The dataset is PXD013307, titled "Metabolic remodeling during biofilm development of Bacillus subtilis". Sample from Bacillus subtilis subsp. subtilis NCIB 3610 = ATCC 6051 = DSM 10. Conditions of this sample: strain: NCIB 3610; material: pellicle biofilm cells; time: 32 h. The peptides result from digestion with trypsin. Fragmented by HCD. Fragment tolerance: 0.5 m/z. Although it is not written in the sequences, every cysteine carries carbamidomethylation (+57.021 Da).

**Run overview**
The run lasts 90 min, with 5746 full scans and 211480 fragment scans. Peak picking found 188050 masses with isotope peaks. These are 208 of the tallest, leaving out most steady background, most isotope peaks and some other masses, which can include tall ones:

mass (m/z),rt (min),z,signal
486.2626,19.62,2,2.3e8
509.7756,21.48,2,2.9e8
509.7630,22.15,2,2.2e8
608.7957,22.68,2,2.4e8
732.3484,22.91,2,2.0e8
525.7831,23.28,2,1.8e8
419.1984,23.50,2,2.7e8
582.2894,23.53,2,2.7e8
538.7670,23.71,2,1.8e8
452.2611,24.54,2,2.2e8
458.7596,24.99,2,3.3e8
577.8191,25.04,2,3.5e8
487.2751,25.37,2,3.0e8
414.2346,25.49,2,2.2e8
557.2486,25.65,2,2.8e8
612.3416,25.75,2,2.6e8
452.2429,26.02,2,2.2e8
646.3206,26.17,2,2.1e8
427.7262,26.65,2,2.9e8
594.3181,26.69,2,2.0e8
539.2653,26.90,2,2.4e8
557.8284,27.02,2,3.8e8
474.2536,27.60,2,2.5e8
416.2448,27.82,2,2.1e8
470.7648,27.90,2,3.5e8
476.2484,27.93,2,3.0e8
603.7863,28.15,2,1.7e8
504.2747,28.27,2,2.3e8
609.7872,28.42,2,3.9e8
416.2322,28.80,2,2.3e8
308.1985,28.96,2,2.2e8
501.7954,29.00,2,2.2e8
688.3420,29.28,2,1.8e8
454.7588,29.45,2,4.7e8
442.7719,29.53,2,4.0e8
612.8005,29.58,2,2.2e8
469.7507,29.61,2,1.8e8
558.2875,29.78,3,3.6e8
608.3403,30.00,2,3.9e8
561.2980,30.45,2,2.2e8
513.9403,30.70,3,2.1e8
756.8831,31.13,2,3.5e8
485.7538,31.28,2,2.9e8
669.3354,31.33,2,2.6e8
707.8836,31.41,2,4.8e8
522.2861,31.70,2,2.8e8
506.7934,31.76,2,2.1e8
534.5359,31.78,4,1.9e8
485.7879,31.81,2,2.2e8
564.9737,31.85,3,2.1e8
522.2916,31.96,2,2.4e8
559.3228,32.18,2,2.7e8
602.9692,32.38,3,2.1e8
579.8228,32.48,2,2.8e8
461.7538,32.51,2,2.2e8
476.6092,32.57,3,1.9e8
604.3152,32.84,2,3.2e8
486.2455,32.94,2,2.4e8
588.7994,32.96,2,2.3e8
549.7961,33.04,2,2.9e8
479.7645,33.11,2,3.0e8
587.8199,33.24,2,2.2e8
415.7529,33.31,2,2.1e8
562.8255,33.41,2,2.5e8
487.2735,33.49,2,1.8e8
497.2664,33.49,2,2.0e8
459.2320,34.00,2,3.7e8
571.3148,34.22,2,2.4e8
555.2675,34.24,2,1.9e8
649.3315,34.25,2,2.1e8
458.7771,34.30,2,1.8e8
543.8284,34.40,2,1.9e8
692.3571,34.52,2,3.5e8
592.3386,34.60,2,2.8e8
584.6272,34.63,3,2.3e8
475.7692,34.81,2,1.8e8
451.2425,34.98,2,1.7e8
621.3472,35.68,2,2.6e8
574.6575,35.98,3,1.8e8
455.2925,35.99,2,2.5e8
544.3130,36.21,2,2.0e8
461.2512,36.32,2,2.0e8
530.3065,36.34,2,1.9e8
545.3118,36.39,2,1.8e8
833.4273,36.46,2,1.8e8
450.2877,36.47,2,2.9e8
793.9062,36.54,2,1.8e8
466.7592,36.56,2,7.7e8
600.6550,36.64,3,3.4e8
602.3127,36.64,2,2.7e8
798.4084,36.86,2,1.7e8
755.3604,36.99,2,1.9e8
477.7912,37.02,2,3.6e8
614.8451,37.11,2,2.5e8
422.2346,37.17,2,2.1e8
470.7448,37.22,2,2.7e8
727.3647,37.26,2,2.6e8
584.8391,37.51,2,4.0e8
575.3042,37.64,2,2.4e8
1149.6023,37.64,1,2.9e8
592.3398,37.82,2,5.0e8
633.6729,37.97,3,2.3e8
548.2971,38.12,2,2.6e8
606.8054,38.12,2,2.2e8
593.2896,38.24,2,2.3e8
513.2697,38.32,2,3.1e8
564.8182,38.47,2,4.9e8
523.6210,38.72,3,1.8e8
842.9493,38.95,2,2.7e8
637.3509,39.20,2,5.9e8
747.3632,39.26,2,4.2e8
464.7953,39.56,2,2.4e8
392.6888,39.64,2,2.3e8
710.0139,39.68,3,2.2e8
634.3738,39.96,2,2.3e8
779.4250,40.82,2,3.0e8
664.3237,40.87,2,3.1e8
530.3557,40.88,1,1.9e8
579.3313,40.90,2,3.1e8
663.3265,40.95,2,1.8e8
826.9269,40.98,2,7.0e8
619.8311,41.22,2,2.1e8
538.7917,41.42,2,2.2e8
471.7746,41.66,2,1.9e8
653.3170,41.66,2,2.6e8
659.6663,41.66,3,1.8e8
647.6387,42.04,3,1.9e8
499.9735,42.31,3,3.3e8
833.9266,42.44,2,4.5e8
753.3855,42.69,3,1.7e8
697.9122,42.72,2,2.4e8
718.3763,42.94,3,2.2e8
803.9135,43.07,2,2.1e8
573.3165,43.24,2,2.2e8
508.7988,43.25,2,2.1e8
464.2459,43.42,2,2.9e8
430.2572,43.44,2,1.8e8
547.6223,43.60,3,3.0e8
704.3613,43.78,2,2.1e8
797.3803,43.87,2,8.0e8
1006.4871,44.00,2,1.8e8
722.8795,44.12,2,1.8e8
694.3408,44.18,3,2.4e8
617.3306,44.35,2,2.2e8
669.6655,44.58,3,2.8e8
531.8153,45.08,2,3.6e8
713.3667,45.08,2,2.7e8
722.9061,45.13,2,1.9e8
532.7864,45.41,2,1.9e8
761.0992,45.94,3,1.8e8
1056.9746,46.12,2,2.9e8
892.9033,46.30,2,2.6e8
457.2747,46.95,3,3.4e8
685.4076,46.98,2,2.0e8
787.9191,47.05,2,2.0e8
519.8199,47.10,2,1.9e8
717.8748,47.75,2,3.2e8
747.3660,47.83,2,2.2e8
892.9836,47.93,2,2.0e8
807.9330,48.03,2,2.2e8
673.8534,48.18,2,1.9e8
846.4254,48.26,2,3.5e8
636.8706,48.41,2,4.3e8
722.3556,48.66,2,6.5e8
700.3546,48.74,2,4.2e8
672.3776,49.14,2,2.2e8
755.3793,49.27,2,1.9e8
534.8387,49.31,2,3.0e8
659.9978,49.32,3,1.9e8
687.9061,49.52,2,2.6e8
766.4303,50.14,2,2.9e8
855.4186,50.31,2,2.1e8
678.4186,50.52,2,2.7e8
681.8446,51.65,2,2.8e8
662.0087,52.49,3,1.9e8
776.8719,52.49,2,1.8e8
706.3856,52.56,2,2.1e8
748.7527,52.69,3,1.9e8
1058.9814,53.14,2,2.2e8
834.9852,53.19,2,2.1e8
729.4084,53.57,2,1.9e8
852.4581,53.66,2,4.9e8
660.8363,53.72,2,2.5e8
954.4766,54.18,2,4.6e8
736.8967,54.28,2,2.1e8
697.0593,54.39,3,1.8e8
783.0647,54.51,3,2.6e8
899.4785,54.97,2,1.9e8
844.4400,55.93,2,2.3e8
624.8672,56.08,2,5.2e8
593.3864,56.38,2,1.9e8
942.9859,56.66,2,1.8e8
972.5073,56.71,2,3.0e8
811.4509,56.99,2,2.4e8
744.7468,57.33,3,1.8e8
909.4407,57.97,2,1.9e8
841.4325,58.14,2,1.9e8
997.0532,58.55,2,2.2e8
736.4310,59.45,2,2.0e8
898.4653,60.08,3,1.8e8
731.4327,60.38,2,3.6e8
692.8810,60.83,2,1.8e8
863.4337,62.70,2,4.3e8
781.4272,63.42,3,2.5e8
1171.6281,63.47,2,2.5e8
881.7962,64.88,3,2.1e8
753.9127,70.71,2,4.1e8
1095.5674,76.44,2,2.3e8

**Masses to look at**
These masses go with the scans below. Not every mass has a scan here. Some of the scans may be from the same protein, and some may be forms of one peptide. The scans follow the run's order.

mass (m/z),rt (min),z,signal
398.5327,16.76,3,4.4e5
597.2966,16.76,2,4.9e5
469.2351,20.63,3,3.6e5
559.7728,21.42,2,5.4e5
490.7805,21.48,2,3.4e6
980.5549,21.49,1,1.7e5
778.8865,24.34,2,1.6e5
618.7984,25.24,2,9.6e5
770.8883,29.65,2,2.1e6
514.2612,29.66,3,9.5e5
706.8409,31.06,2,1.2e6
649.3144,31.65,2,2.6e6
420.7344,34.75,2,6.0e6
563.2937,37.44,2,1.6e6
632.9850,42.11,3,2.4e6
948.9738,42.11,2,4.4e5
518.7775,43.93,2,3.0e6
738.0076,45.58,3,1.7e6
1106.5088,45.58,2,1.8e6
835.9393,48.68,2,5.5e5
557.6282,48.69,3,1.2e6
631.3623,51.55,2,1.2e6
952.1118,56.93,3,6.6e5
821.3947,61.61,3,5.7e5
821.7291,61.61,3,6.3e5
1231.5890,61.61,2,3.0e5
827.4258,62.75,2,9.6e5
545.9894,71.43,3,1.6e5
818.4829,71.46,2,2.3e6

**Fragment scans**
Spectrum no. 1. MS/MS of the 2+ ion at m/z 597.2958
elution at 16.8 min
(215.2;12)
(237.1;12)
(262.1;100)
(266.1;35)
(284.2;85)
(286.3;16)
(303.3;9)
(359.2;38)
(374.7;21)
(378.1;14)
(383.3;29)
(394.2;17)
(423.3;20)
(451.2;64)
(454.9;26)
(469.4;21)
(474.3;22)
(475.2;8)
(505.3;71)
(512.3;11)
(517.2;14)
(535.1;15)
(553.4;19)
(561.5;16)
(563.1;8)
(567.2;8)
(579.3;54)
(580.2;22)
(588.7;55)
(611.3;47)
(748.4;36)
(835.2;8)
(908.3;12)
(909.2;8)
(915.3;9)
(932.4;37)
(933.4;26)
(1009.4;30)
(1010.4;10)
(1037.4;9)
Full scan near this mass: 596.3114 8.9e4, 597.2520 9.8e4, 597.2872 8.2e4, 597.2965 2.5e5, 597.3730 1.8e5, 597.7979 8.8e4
Annotated peaks:
  286.3 b3
  359.2 y3
  374.7 y6++
  454.9 y7++
  474.3 y4
  475.2 y4 isotope
  505.3 y8++
  588.7 p-H2O++
  611.3 y5
  748.4 y6
  908.3 y7
  909.2 y7 isotope
  1009.4 y8
  1010.4 y8 isotope
Best match: AITCHHDALR [confident, 99%]

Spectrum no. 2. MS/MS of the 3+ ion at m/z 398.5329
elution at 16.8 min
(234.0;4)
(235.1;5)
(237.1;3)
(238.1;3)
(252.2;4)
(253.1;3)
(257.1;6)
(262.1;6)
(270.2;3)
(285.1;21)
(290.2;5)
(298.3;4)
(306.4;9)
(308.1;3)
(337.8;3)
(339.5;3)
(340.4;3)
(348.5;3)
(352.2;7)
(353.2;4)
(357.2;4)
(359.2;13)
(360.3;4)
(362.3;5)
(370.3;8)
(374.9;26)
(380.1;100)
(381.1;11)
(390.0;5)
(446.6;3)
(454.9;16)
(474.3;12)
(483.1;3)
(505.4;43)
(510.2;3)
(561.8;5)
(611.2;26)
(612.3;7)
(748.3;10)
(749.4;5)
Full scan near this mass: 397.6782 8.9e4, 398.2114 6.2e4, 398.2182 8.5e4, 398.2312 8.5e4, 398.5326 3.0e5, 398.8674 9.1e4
Same neutral mass as scan 1, at another charge and at about the same time. Recurring here: scan 1's y3, y4, y5, y6, y6++, y7++ and y8++.
Annotated peaks:
  270.2 y2-H2O
  306.4 y5++
  359.2 y3
  360.3 y3 isotope
  374.9 y6++
  454.9 y7++
  474.3 y4
  505.4 y8++
  510.2 b9++
  561.8 y9++
  611.2 y5
  612.3 y5 isotope
  748.3 y6
  749.4 y6 isotope
Best match: AITCHHDALR [confident, 99%]

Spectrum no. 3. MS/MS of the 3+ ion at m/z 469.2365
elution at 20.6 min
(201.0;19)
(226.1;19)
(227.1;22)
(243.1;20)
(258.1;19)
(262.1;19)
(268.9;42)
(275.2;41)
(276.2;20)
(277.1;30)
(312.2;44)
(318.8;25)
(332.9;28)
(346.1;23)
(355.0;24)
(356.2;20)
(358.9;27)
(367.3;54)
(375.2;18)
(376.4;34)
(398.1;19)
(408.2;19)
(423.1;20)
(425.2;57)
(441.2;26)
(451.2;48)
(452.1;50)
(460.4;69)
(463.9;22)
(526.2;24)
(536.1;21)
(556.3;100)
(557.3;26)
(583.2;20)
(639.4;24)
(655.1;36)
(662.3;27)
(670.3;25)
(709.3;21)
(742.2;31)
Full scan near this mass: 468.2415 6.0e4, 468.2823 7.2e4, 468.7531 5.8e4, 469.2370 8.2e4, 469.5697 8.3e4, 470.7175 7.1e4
Annotated peaks:
  268.9 b4++
  275.2 b2
  312.2 y2
  332.9 b5++
  367.3 b6-H2O++
  376.4 b6++
  408.2 y3-NH3
  425.2 y3
  536.1 b4
  556.3 y4
  557.3 y4 isotope
  655.1 y5
  742.2 y6
Best match: HHFNQSVMLHR [probable, 95%]

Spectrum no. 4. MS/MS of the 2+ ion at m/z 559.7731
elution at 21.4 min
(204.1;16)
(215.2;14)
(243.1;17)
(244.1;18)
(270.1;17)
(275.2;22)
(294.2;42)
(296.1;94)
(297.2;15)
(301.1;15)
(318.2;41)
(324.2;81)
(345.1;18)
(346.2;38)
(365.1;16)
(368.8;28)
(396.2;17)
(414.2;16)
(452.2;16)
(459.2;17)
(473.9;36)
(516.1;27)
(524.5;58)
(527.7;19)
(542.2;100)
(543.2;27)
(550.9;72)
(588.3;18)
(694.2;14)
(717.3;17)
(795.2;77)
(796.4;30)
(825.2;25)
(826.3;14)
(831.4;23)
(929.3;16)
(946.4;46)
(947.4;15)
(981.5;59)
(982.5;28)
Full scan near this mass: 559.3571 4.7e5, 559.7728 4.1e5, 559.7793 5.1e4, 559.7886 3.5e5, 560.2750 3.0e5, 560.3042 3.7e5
Annotated peaks:
  270.1 b4++
  294.2 y2
  296.1 a2
  324.2 b2
  365.1 y3
  452.2 y4
  550.9 p-H2O++
  694.2 y6
  795.2 y7
  796.4 y7 isotope
  825.2 b7
  826.3 b7 isotope
  981.5 y8
  982.5 y8 isotope
Best match: HWTNQSAFK [confident, 99%]

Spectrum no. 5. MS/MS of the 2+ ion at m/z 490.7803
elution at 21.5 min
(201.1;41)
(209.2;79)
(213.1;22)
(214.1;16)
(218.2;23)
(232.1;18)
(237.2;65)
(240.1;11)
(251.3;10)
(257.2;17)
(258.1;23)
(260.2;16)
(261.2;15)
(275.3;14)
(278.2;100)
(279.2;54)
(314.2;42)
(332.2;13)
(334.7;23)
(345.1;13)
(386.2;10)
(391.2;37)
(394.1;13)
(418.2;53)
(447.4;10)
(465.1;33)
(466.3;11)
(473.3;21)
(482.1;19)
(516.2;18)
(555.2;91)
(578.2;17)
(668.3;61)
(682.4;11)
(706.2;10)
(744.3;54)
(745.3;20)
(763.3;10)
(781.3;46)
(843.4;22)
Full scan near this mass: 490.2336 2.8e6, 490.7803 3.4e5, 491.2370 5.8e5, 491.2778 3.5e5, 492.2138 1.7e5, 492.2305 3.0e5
Annotated peaks:
  209.2 a2
  237.2 b2
  386.2 y3-NH3
  465.1 b4
  466.3 b4 isotope
  516.2 y4
  578.2 b5
  706.2 b6
  744.3 y6
  745.3 y6 isotope
  843.4 y7
Best match: HVLDIQQK [confident, 99%]

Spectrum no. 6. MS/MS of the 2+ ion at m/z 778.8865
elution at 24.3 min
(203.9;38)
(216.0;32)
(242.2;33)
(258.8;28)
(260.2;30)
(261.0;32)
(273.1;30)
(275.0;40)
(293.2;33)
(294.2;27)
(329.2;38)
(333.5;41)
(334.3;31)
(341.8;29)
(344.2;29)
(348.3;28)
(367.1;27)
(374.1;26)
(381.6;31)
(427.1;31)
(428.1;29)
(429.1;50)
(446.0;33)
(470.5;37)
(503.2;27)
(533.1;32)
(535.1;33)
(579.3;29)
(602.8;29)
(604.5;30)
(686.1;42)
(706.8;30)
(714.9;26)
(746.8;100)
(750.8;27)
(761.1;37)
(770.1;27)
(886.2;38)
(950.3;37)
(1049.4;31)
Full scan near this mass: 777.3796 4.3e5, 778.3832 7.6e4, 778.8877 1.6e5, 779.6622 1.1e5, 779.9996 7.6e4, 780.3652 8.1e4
Annotated peaks:
  242.2 b2
  329.2 b3
  427.1 b4-NH3
  535.1 y4
  579.3 a5
  714.9 y12++
  770.1 p-H2O++
  950.3 y8
Best match: KLSDYAESQQLM(ox)K [confident, 99%]

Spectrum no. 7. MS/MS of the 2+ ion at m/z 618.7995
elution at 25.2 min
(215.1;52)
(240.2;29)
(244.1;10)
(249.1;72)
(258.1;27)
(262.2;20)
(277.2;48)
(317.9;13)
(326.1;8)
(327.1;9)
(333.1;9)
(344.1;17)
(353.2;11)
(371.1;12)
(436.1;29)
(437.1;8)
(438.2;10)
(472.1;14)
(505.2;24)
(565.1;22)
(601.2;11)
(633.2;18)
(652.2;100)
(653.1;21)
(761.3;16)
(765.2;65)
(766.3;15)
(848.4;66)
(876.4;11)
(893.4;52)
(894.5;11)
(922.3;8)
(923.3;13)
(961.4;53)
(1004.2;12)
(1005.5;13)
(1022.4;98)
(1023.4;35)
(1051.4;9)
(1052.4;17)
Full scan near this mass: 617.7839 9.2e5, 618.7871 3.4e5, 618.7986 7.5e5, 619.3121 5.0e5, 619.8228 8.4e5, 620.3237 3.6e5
Annotated peaks:
  215.1 b2
  326.1 b3-H2O
  327.1 b3-NH3 or y5++
  344.1 b3
  436.1 y3
  437.1 y3 isotope
  472.1 b4
  565.1 y4
  652.2 y5
  653.1 y5 isotope
  765.2 y6
  766.3 y6 isotope
  876.4 y7-NH3
  893.4 y7
  894.5 y7 isotope
  1022.4 y8
  1023.4 y8 isotope
Best match: TIEQLSETCR [confident, 99%]

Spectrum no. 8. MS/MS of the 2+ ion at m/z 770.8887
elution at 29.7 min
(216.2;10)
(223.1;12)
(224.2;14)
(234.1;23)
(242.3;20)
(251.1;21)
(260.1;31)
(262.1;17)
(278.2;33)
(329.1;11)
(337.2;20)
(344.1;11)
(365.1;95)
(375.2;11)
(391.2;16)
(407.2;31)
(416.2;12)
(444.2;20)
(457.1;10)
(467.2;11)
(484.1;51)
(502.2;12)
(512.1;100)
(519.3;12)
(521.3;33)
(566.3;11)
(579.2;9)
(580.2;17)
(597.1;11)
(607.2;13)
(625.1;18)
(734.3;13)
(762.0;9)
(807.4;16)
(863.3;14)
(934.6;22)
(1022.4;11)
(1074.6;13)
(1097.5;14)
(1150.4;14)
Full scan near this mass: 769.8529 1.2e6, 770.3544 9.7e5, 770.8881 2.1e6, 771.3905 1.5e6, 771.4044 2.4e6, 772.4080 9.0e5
Compared with scan 6, this peptide measures about 16.00 Da lighter. Shared peaks include scan 6's b2 and b3. Shifted by that mass: scan 6's y4 to 519.3, y8 to 934.6.
Annotated peaks:
  224.2 b2-H2O
  242.3 b2
  260.1 y2-H2O
  278.2 y2
  329.1 b3
  391.2 y3
  416.2 a4
  444.2 b4
  502.2 y4-NH3
  512.1 b9++
  519.3 y4
  579.2 a5
  607.2 b5
  734.3 y6
  762.0 p-H2O++
  807.4 b7
  863.3 y7
  934.6 y8
  1022.4 b9
  1097.5 y9
  1150.4 b10
Best match: KLSDYAESQQLMK [confident, 99%]

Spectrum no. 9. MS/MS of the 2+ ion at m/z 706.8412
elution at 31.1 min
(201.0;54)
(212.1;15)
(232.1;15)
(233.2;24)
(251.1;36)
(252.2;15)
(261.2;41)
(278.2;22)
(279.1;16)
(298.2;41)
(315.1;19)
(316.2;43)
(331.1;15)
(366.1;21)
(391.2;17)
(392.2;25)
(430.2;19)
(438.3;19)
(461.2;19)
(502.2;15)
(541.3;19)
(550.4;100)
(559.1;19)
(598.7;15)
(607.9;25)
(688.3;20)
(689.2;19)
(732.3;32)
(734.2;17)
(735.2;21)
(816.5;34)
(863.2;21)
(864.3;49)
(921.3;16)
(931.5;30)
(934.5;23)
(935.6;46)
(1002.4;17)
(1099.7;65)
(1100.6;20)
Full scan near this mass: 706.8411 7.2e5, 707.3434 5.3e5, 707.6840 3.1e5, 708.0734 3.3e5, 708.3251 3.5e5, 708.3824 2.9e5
Against scan 8, the neutral mass is about 128.10 Da lighter. The peaks in common include scan 8's y2, y3, y6, y7 and y8. Moved by the same mass: that scan's b3 to 201.0 (b2 here), b4 to 316.2 (b3 here).
Annotated peaks:
  201.0 b2
  278.2 y2
  298.2 b3-H2O
  316.2 b3
  391.2 y3
  461.2 b4-H2O
  550.4 b5
  734.2 y6
  863.2 y7
  934.5 y8
Best match: LSDYAESQQLMK [confident, 99%]

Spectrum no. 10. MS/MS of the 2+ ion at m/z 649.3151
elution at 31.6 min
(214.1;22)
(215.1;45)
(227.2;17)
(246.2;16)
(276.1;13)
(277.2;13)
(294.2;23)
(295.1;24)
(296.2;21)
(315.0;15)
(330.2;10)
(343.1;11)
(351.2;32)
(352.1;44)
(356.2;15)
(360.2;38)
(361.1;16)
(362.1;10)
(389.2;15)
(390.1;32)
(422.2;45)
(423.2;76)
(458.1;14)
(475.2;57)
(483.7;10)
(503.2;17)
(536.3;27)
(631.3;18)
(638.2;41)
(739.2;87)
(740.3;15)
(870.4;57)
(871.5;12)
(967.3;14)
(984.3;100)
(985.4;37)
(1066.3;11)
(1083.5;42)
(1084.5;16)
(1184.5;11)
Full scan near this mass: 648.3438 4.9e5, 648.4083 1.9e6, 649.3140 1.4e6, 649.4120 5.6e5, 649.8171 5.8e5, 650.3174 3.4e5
Annotated peaks:
  215.1 b2
  246.2 y2
  343.1 y3-NH3
  360.2 y3
  458.1 y4-NH3
  475.2 y4
  483.7 y8-H2O++
  638.2 y5
  739.2 y6
  740.3 y6 isotope
  870.4 y7
  871.5 y7 isotope
  967.3 y8-NH3
  984.3 y8
  985.4 y8 isotope
  1083.5 y9
  1084.5 y9 isotope
  1184.5 y10
Best match: LTVNMTYDNAR [confident, 99%]

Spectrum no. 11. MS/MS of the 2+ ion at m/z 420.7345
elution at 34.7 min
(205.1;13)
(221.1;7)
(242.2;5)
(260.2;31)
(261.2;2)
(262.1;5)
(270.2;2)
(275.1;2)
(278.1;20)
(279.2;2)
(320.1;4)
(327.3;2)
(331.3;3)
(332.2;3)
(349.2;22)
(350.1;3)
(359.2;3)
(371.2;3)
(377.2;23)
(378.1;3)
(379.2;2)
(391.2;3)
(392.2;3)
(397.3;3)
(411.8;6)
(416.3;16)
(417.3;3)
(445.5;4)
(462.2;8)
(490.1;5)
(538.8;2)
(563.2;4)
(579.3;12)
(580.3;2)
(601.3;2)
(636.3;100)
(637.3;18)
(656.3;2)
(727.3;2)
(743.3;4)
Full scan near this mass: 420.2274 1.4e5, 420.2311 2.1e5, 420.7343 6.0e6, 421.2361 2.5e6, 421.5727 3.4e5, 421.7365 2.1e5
Annotated peaks:
  205.1 b2
  242.2 y2-H2O
  260.2 y2
  262.1 b3
  359.2 y3
  411.8 p-H2O++
  416.3 y4
  417.3 y4 isotope
  563.2 b6-H2O
  579.3 y5
  580.3 y5 isotope
  636.3 y6
  637.3 y6 isotope
Best match: GFGYGVIK [possible, 50%]; alternatively GFGYGVLK [possible, 50%]

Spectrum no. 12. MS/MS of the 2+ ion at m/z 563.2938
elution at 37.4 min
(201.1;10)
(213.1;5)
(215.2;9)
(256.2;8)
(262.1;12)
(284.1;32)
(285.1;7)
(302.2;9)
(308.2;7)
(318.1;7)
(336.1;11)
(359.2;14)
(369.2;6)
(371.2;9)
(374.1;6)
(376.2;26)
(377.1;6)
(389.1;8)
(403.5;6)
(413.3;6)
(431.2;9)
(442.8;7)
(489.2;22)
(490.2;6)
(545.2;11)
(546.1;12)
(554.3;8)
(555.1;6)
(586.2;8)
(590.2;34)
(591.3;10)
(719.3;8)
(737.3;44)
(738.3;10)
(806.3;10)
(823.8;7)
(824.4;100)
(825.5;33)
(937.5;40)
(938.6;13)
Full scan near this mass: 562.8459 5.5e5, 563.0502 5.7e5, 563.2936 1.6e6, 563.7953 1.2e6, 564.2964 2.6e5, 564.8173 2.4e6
Annotated peaks:
  262.1 y2
  284.1 b3-H2O
  302.2 b3
  359.2 y3-NH3
  369.2 y6++
  371.2 b4-H2O
  376.2 y3
  377.1 y3 isotope
  389.1 b4
  489.2 y4
  490.2 y4 isotope
  554.3 p-H2O++
  590.2 y5
  591.3 y5 isotope
  719.3 y6-H2O
  737.3 y6
  738.3 y6 isotope
  806.3 y7-H2O
  824.4 y7
  825.5 y7 isotope
  937.5 y8
  938.6 y8 isotope
Best match: STISFTLNDK [confident, 99%]

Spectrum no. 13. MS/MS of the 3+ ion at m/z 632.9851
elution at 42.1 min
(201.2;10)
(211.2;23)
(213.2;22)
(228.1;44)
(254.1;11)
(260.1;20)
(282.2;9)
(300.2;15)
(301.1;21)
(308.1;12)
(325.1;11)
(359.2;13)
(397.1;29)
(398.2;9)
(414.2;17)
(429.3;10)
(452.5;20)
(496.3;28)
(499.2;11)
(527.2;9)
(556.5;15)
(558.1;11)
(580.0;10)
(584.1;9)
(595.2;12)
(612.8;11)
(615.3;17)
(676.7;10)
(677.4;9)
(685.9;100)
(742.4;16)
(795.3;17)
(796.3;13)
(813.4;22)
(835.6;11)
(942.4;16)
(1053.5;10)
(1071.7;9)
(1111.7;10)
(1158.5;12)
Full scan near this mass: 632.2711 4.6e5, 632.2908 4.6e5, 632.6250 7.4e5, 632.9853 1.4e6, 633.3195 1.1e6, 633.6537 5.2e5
Annotated peaks:
  228.1 b2
  260.1 y2
  359.2 y3
  397.1 b4-NH3
  398.2 b4-NH3 isotope
  496.3 y4
  499.2 a5
  527.2 b5
  580.0 y10++
  595.2 y5
  685.9 y12++
  742.4 y13++
  795.3 y7-H2O
  813.4 y7
  835.6 y15++
  942.4 y8
  1053.5 y9-H2O
  1158.5 y10
Best match: LNADLPDSEESMVHVLK [confident, 99%]

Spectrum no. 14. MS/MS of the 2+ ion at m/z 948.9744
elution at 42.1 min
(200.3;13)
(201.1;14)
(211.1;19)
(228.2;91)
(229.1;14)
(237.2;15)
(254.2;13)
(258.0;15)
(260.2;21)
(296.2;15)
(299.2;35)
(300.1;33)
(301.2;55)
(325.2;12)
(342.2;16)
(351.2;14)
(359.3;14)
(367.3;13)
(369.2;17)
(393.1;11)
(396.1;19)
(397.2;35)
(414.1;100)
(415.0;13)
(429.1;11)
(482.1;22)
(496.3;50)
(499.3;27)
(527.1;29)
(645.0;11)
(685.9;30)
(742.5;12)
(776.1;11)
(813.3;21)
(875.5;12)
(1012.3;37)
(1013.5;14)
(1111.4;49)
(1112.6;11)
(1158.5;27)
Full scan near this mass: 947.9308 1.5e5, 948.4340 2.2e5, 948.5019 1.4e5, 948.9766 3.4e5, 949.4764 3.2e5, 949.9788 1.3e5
The same neutral mass as scan 13, in a different charge state and at about the same time. Shared peaks include scan 13's b2, y2, y3, y4, y7, y10, y12++ and y13++.
Annotated peaks:
  211.1 b2-NH3
  228.2 b2
  260.2 y2
  299.2 b3
  342.2 y3-NH3
  359.3 y3
  396.1 b4-H2O
  397.2 b4-NH3
  414.1 b4
  415.0 b4 isotope
  496.3 y4
  499.3 a5
  685.9 y12++
  742.5 y13++
  813.3 y7
  1158.5 y10
Best match: LNADLPDSEESMVHVLK [confident, 99%]

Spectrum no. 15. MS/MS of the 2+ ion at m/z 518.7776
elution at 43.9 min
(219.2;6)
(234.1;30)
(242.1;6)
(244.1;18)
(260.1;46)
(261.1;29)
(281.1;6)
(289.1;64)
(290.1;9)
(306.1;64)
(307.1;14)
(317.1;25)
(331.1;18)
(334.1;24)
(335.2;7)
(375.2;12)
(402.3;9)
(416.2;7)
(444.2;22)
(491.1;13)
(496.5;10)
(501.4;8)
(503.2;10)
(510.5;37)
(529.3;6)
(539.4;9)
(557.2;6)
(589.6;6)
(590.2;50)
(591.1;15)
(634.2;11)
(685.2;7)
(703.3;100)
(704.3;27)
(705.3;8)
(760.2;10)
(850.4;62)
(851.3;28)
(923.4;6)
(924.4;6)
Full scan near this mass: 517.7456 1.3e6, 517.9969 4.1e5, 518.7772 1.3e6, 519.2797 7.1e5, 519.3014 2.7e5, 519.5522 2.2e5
Annotated peaks:
  242.1 y2-H2O
  260.1 y2
  306.1 a2
  334.1 b2
  375.2 y3
  503.2 y4
  590.2 y5
  591.1 y5 isotope
  685.2 y6-H2O
  703.3 y6
  704.3 y6 isotope
  850.4 y7
  851.3 y7 isotope
Best match: WFLSQDIK [confident, 99%]

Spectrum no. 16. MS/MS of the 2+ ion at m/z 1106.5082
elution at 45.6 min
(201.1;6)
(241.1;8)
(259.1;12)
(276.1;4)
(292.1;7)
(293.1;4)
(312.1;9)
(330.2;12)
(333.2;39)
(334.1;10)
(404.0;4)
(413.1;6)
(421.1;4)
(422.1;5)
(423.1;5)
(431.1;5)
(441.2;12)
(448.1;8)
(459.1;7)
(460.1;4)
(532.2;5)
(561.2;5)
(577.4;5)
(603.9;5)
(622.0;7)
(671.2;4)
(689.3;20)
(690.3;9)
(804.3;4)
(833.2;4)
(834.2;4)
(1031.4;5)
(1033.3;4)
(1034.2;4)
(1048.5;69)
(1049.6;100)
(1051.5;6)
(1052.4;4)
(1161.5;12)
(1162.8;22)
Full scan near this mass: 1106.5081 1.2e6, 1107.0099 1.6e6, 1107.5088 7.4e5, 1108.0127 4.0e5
Annotated peaks:
  201.1 b2
  259.1 y2-NH3
  276.1 y2
  312.1 b3-H2O
  330.2 b3
  333.2 y3
  441.2 b4-H2O
  448.1 y4
  459.1 b4
  561.2 y5
  671.2 y6-H2O
  689.3 y6
  690.3 y6 isotope
  804.3 y7
  833.2 b7-H2O
  834.2 b7-NH3
  1031.4 y9-NH3
  1033.3 b9-H2O
  1048.5 y9
  1051.5 b9
  1052.4 b9 isotope
  1161.5 y10
Best match: EAEEYQTEALPFDQIDGTR [confident, 99%]

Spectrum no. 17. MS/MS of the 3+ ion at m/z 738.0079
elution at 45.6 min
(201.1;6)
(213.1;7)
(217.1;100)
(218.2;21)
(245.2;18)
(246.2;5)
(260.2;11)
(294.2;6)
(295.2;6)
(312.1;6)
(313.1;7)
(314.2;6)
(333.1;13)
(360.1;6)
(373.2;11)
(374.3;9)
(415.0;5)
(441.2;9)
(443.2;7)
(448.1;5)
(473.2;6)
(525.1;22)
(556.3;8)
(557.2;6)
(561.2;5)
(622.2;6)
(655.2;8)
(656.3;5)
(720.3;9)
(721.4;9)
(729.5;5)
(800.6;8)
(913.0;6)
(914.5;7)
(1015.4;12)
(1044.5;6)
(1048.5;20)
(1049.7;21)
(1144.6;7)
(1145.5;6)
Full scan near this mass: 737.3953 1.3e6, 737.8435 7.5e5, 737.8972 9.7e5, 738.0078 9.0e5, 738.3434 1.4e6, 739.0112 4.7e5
Same neutral mass as scan 16, in a different charge state and at about the same time. The peaks in common include scan 16's b2, y3, y4, y5 and y9.
Annotated peaks:
  201.1 b2
  312.1 b3-H2O
  333.1 y3
  441.2 b4-H2O
  448.1 y4
  525.1 y9++
  561.2 y5
  622.2 b5
  1048.5 y9
  1144.6 y10-NH3
  1145.5 y10-NH3 isotope
Best match: EAEEYQTEALPFDQIDGTR [probable, 90%]

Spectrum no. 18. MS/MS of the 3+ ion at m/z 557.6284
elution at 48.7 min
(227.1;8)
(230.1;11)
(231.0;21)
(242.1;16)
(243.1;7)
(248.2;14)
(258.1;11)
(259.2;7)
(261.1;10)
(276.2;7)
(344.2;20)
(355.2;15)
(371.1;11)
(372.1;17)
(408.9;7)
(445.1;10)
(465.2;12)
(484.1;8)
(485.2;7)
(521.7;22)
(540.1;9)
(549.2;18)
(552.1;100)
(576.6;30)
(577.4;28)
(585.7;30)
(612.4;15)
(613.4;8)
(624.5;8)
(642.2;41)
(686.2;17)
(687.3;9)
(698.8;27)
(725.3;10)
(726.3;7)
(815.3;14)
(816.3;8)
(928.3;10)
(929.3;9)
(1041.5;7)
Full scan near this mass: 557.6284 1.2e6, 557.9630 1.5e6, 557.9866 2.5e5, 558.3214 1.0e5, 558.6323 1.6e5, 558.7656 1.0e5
Annotated peaks:
  248.2 a2
  258.1 b2-H2O
  261.1 y2
  276.2 b2
  371.1 b3-H2O or y3-H2O
  521.7 y8++
  549.2 y4
  585.7 y9++
  612.4 b5-H2O
  642.2 y10++ or b10++
  686.2 y5
  687.3 y5 isotope
  698.8 y11++
  815.3 y6
  816.3 y6 isotope
  928.3 y7
  1041.5 y8
Best match: QFLLQLIEHCQNK [confident, 99%]

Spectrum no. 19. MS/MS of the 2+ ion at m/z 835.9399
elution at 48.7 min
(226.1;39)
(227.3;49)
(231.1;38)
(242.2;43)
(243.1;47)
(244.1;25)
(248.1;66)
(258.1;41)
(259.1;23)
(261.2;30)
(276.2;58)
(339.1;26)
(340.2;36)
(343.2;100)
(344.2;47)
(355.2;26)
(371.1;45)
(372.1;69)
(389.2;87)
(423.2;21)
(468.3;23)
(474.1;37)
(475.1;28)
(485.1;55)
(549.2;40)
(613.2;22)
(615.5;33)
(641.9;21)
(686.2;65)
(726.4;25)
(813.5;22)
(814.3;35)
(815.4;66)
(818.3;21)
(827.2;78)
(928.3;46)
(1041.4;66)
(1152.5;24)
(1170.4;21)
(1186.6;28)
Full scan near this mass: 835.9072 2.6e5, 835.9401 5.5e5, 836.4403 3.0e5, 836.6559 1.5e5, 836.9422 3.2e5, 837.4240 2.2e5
The same neutral mass as scan 18, in a different charge state and at about the same time. The peaks in common include that scan's b2, y2, y4, y5, y6, y7 and y8.
Annotated peaks:
  243.1 y2-H2O
  248.1 a2
  258.1 b2-H2O
  261.2 y2
  276.2 b2
  389.2 y3 or b3
  485.1 b4-NH3
  549.2 y4
  613.2 b5-NH3
  641.9 y10++ or b10++
  686.2 y5
  726.4 b6-NH3
  815.4 y6
  827.2 p-H2O++
  928.3 y7
  1041.4 y8
  1152.5 y9-NH3
Best match: QFLLQLIEHCQNK [confident, 99%]

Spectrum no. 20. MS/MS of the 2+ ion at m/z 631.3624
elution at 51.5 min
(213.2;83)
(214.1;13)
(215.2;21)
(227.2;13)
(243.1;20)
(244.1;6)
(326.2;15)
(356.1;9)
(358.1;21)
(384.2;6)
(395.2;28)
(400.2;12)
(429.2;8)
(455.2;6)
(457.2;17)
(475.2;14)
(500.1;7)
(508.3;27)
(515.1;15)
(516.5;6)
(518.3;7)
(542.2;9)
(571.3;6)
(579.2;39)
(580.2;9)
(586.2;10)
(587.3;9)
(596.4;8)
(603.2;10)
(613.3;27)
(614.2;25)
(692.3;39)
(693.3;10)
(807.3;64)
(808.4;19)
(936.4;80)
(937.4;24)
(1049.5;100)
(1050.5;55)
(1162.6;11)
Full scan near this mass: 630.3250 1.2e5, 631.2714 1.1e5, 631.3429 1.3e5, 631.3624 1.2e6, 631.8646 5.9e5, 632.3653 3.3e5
Annotated peaks:
  213.2 b2
  326.2 b3
  395.2 y3
  455.2 b4
  508.3 y4
  579.2 y5
  580.2 y5 isotope
  692.3 y6
  693.3 y6 isotope
  807.3 y7
  808.4 y7 isotope
  936.4 y8
  937.4 y8 isotope
  1049.5 y9
  1050.5 y9 isotope
  1162.6 y10
Best match: VLLEDLALGYR [confident, 99%]

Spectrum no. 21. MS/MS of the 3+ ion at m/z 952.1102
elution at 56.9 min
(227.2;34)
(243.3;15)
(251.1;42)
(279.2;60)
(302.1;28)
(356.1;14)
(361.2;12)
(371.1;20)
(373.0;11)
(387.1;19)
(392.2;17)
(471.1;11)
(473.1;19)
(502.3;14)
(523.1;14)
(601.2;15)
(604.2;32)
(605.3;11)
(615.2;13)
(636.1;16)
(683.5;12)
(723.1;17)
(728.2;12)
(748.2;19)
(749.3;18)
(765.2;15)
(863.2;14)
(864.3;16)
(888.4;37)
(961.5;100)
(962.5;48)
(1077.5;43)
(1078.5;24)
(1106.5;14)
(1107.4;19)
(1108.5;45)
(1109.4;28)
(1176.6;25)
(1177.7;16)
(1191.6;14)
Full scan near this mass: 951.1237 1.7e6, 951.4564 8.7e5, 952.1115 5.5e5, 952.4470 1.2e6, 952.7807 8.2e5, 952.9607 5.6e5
Annotated peaks:
  302.1 b3
  723.1 y14++
  1106.5 y10
  1176.6 b11
Best match: TAEVPEEDAFSFSPLGAGGDISTTWNR [possible, 60%]

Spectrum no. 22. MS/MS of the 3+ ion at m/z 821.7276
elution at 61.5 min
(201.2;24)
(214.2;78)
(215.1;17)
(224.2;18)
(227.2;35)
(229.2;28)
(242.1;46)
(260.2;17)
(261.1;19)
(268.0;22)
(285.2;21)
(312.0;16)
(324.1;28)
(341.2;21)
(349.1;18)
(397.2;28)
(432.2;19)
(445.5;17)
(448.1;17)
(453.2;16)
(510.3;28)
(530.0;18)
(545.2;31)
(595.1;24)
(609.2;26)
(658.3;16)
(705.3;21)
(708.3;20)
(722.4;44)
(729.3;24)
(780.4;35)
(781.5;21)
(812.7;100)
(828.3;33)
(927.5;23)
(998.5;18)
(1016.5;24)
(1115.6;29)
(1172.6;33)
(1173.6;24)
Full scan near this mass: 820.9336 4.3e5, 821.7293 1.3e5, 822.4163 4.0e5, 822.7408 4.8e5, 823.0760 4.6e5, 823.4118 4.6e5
Annotated peaks:
  201.2 a2
  214.2 y2-H2O
  229.2 b2
  448.1 y4
  530.0 b10++
  595.1 y5
  705.3 y6-H2O
  780.4 y7
  781.5 y7 isotope
  927.5 b9-H2O or y17-H2O++
Best match: DINFTGAPEISFNYLGQFESGR at M+1 [possible, 60%]

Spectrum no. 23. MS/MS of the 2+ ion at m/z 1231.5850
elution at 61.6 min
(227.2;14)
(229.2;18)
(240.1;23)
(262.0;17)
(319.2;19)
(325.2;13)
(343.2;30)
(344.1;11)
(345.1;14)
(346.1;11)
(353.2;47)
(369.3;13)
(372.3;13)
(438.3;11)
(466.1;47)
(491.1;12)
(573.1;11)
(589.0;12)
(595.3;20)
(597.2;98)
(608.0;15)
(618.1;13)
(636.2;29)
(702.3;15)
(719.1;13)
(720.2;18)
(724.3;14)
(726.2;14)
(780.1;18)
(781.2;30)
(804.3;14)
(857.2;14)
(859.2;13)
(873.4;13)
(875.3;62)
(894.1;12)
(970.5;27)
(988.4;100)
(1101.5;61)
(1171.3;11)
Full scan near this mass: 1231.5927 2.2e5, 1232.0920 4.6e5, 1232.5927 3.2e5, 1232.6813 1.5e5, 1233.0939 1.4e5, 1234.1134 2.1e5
Annotated peaks:
  229.2 b2
  319.2 y3
  325.2 b3-H2O
  343.2 b3
  595.3 y5
  702.3 b7-NH3
Best match: DINFTGAPEISFNYLGQFESGR [probable, 90%]

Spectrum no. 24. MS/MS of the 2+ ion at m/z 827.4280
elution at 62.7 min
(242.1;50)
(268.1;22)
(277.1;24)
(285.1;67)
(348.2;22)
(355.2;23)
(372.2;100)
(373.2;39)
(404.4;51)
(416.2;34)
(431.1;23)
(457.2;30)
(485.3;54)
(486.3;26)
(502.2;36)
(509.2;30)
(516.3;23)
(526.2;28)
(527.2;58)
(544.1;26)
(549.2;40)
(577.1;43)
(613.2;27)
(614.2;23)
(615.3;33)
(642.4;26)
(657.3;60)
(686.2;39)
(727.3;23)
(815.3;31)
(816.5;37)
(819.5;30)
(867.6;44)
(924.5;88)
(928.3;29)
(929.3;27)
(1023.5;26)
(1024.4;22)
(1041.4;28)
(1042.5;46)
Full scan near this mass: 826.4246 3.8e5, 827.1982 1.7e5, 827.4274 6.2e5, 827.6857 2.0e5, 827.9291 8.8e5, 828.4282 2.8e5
Compared with scan 18, this peptide measures about 17.02 Da lighter. Shared peaks include that scan's y4, y5, y6, y7 and y8.
Annotated peaks:
  242.1 b2-NH3
  355.2 b3-NH3
  372.2 b3
  485.3 b4
  549.2 y4
  613.2 b5
  686.2 y5
  815.3 y6
  928.3 y7
  1023.5 y8-H2O
  1041.4 y8
Best match: (pyro)-QFLLQLIEHCQNK [confident, 99%]

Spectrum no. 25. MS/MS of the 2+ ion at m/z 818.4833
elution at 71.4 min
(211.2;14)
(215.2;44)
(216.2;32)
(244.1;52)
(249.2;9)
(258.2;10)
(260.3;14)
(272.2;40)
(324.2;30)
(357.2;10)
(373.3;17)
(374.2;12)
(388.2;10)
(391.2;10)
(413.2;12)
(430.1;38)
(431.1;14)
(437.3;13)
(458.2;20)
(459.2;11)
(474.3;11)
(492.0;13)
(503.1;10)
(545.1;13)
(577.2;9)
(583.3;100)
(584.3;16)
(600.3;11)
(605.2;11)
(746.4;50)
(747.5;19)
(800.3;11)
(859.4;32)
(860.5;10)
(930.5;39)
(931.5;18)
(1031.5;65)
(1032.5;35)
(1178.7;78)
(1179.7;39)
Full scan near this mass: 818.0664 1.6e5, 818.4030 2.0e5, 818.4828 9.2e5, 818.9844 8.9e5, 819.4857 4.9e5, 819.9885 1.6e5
Annotated peaks:
  215.2 b2
  244.1 a3
  260.3 y2
  272.2 b3
  373.3 y3
  430.1 y7++ or a4
  458.2 b4
  577.2 a5
  583.3 y5
  584.3 y5 isotope
  605.2 b5
  746.4 y6
  747.5 y6 isotope
  859.4 y7
  860.5 y7 isotope
  930.5 y8
  931.5 y8 isotope
  1031.5 y9
  1032.5 y9 isotope
  1178.7 y10
  1179.7 y10 isotope
Best match: TIGWFTAIYPLLIK [confident, 99%]

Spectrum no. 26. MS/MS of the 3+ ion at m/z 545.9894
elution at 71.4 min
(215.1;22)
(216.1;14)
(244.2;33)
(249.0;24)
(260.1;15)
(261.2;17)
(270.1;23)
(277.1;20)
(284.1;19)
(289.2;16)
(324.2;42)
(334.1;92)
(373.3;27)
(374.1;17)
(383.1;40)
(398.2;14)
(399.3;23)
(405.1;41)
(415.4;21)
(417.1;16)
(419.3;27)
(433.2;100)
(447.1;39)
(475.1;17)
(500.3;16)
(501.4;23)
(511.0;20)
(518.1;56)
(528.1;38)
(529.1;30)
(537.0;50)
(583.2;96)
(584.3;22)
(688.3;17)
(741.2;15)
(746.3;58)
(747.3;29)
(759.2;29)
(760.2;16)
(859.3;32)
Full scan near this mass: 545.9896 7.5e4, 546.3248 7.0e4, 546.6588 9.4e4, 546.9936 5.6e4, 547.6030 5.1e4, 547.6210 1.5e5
The same neutral mass as scan 25, in a different charge state and at about the same time. Recurring here: that scan's b2, y2, y3, y5, y6 and y7.
Annotated peaks:
  215.1 b2
  260.1 y2
  373.3 y3
  518.1 b9-H2O++
  583.2 y5
  584.3 y5 isotope
  746.3 y6
  747.3 y6 isotope
  859.3 y7
Best match: TIGWFTAIYPLLIK [probable, 90%]

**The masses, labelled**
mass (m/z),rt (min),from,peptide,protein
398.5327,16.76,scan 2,AITCHHDALR,ppsD
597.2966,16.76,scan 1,AITCHHDALR,ppsD
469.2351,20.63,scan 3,HHFNQSVMLHR,ppsD
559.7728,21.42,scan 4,HWTNQSAFK,ppsD
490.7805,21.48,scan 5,HVLDIQQK,ppsD
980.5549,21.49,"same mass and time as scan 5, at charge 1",HVLDIQQK,ppsD
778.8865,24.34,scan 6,KLSDYAESQQLM(ox)K,ppsD
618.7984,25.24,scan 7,TIEQLSETCR,ppsD
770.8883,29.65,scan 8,KLSDYAESQQLMK,ppsD
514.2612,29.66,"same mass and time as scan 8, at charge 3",KLSDYAESQQLMK,ppsD
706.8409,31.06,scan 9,LSDYAESQQLMK,ppsD
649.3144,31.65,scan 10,LTVNMTYDNAR,ppsD
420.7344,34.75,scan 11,GFGYGVIK (I or L uncertain),ppsD
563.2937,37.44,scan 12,STISFTLNDK,ppsD
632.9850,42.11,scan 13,LNADLPDSEESMVHVLK,ppsD
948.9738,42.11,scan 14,LNADLPDSEESMVHVLK,ppsD
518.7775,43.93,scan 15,WFLSQDIK,ppsD
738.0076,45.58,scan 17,EAEEYQTEALPFDQIDGTR,ppsD
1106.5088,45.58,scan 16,EAEEYQTEALPFDQIDGTR,ppsD
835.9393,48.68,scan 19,QFLLQLIEHCQNK,ppsD
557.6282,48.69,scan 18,QFLLQLIEHCQNK,ppsD
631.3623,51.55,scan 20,VLLEDLALGYR,ppsD
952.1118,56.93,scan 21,TAEVPEEDAFSFSPLGAGGDISTTWNR (uncertain),"ppsD, if the peptide is right"
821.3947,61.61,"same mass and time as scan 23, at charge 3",DINFTGAPEISFNYLGQFESGR,ppsD
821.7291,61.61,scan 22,DINFTGAPEISFNYLGQFESGR at M+1 (uncertain),"ppsD, if the peptide is right"
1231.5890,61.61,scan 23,DINFTGAPEISFNYLGQFESGR,ppsD
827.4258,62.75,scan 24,(pyro)-QFLLQLIEHCQNK,ppsD
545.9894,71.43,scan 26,TIGWFTAIYPLLIK,ppsD
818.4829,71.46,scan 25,TIGWFTAIYPLLIK,ppsD

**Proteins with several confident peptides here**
- Scans 1, 2, 3, 4, 5, 6, 7, 8, 9, 10, 11, 12, 13, 14, 15, 16, 17, 18, 19, 20, 23, 24, 25 and 26: 17 peptides of Plipastatin synthase subunit D (ppsD, P94459). These scans cover residues 3128-3135, 3138-3148, 3163-3172, 3224-3231, 3269-3279, 3302-3314, 3321-3339, 3346-3355, 3386-3394, 3414-3444, 3457-3464, 3473-3494, 3536-3546 and 3551-3573 of its 3603 residues. Scans 21 and 22 may belong here too.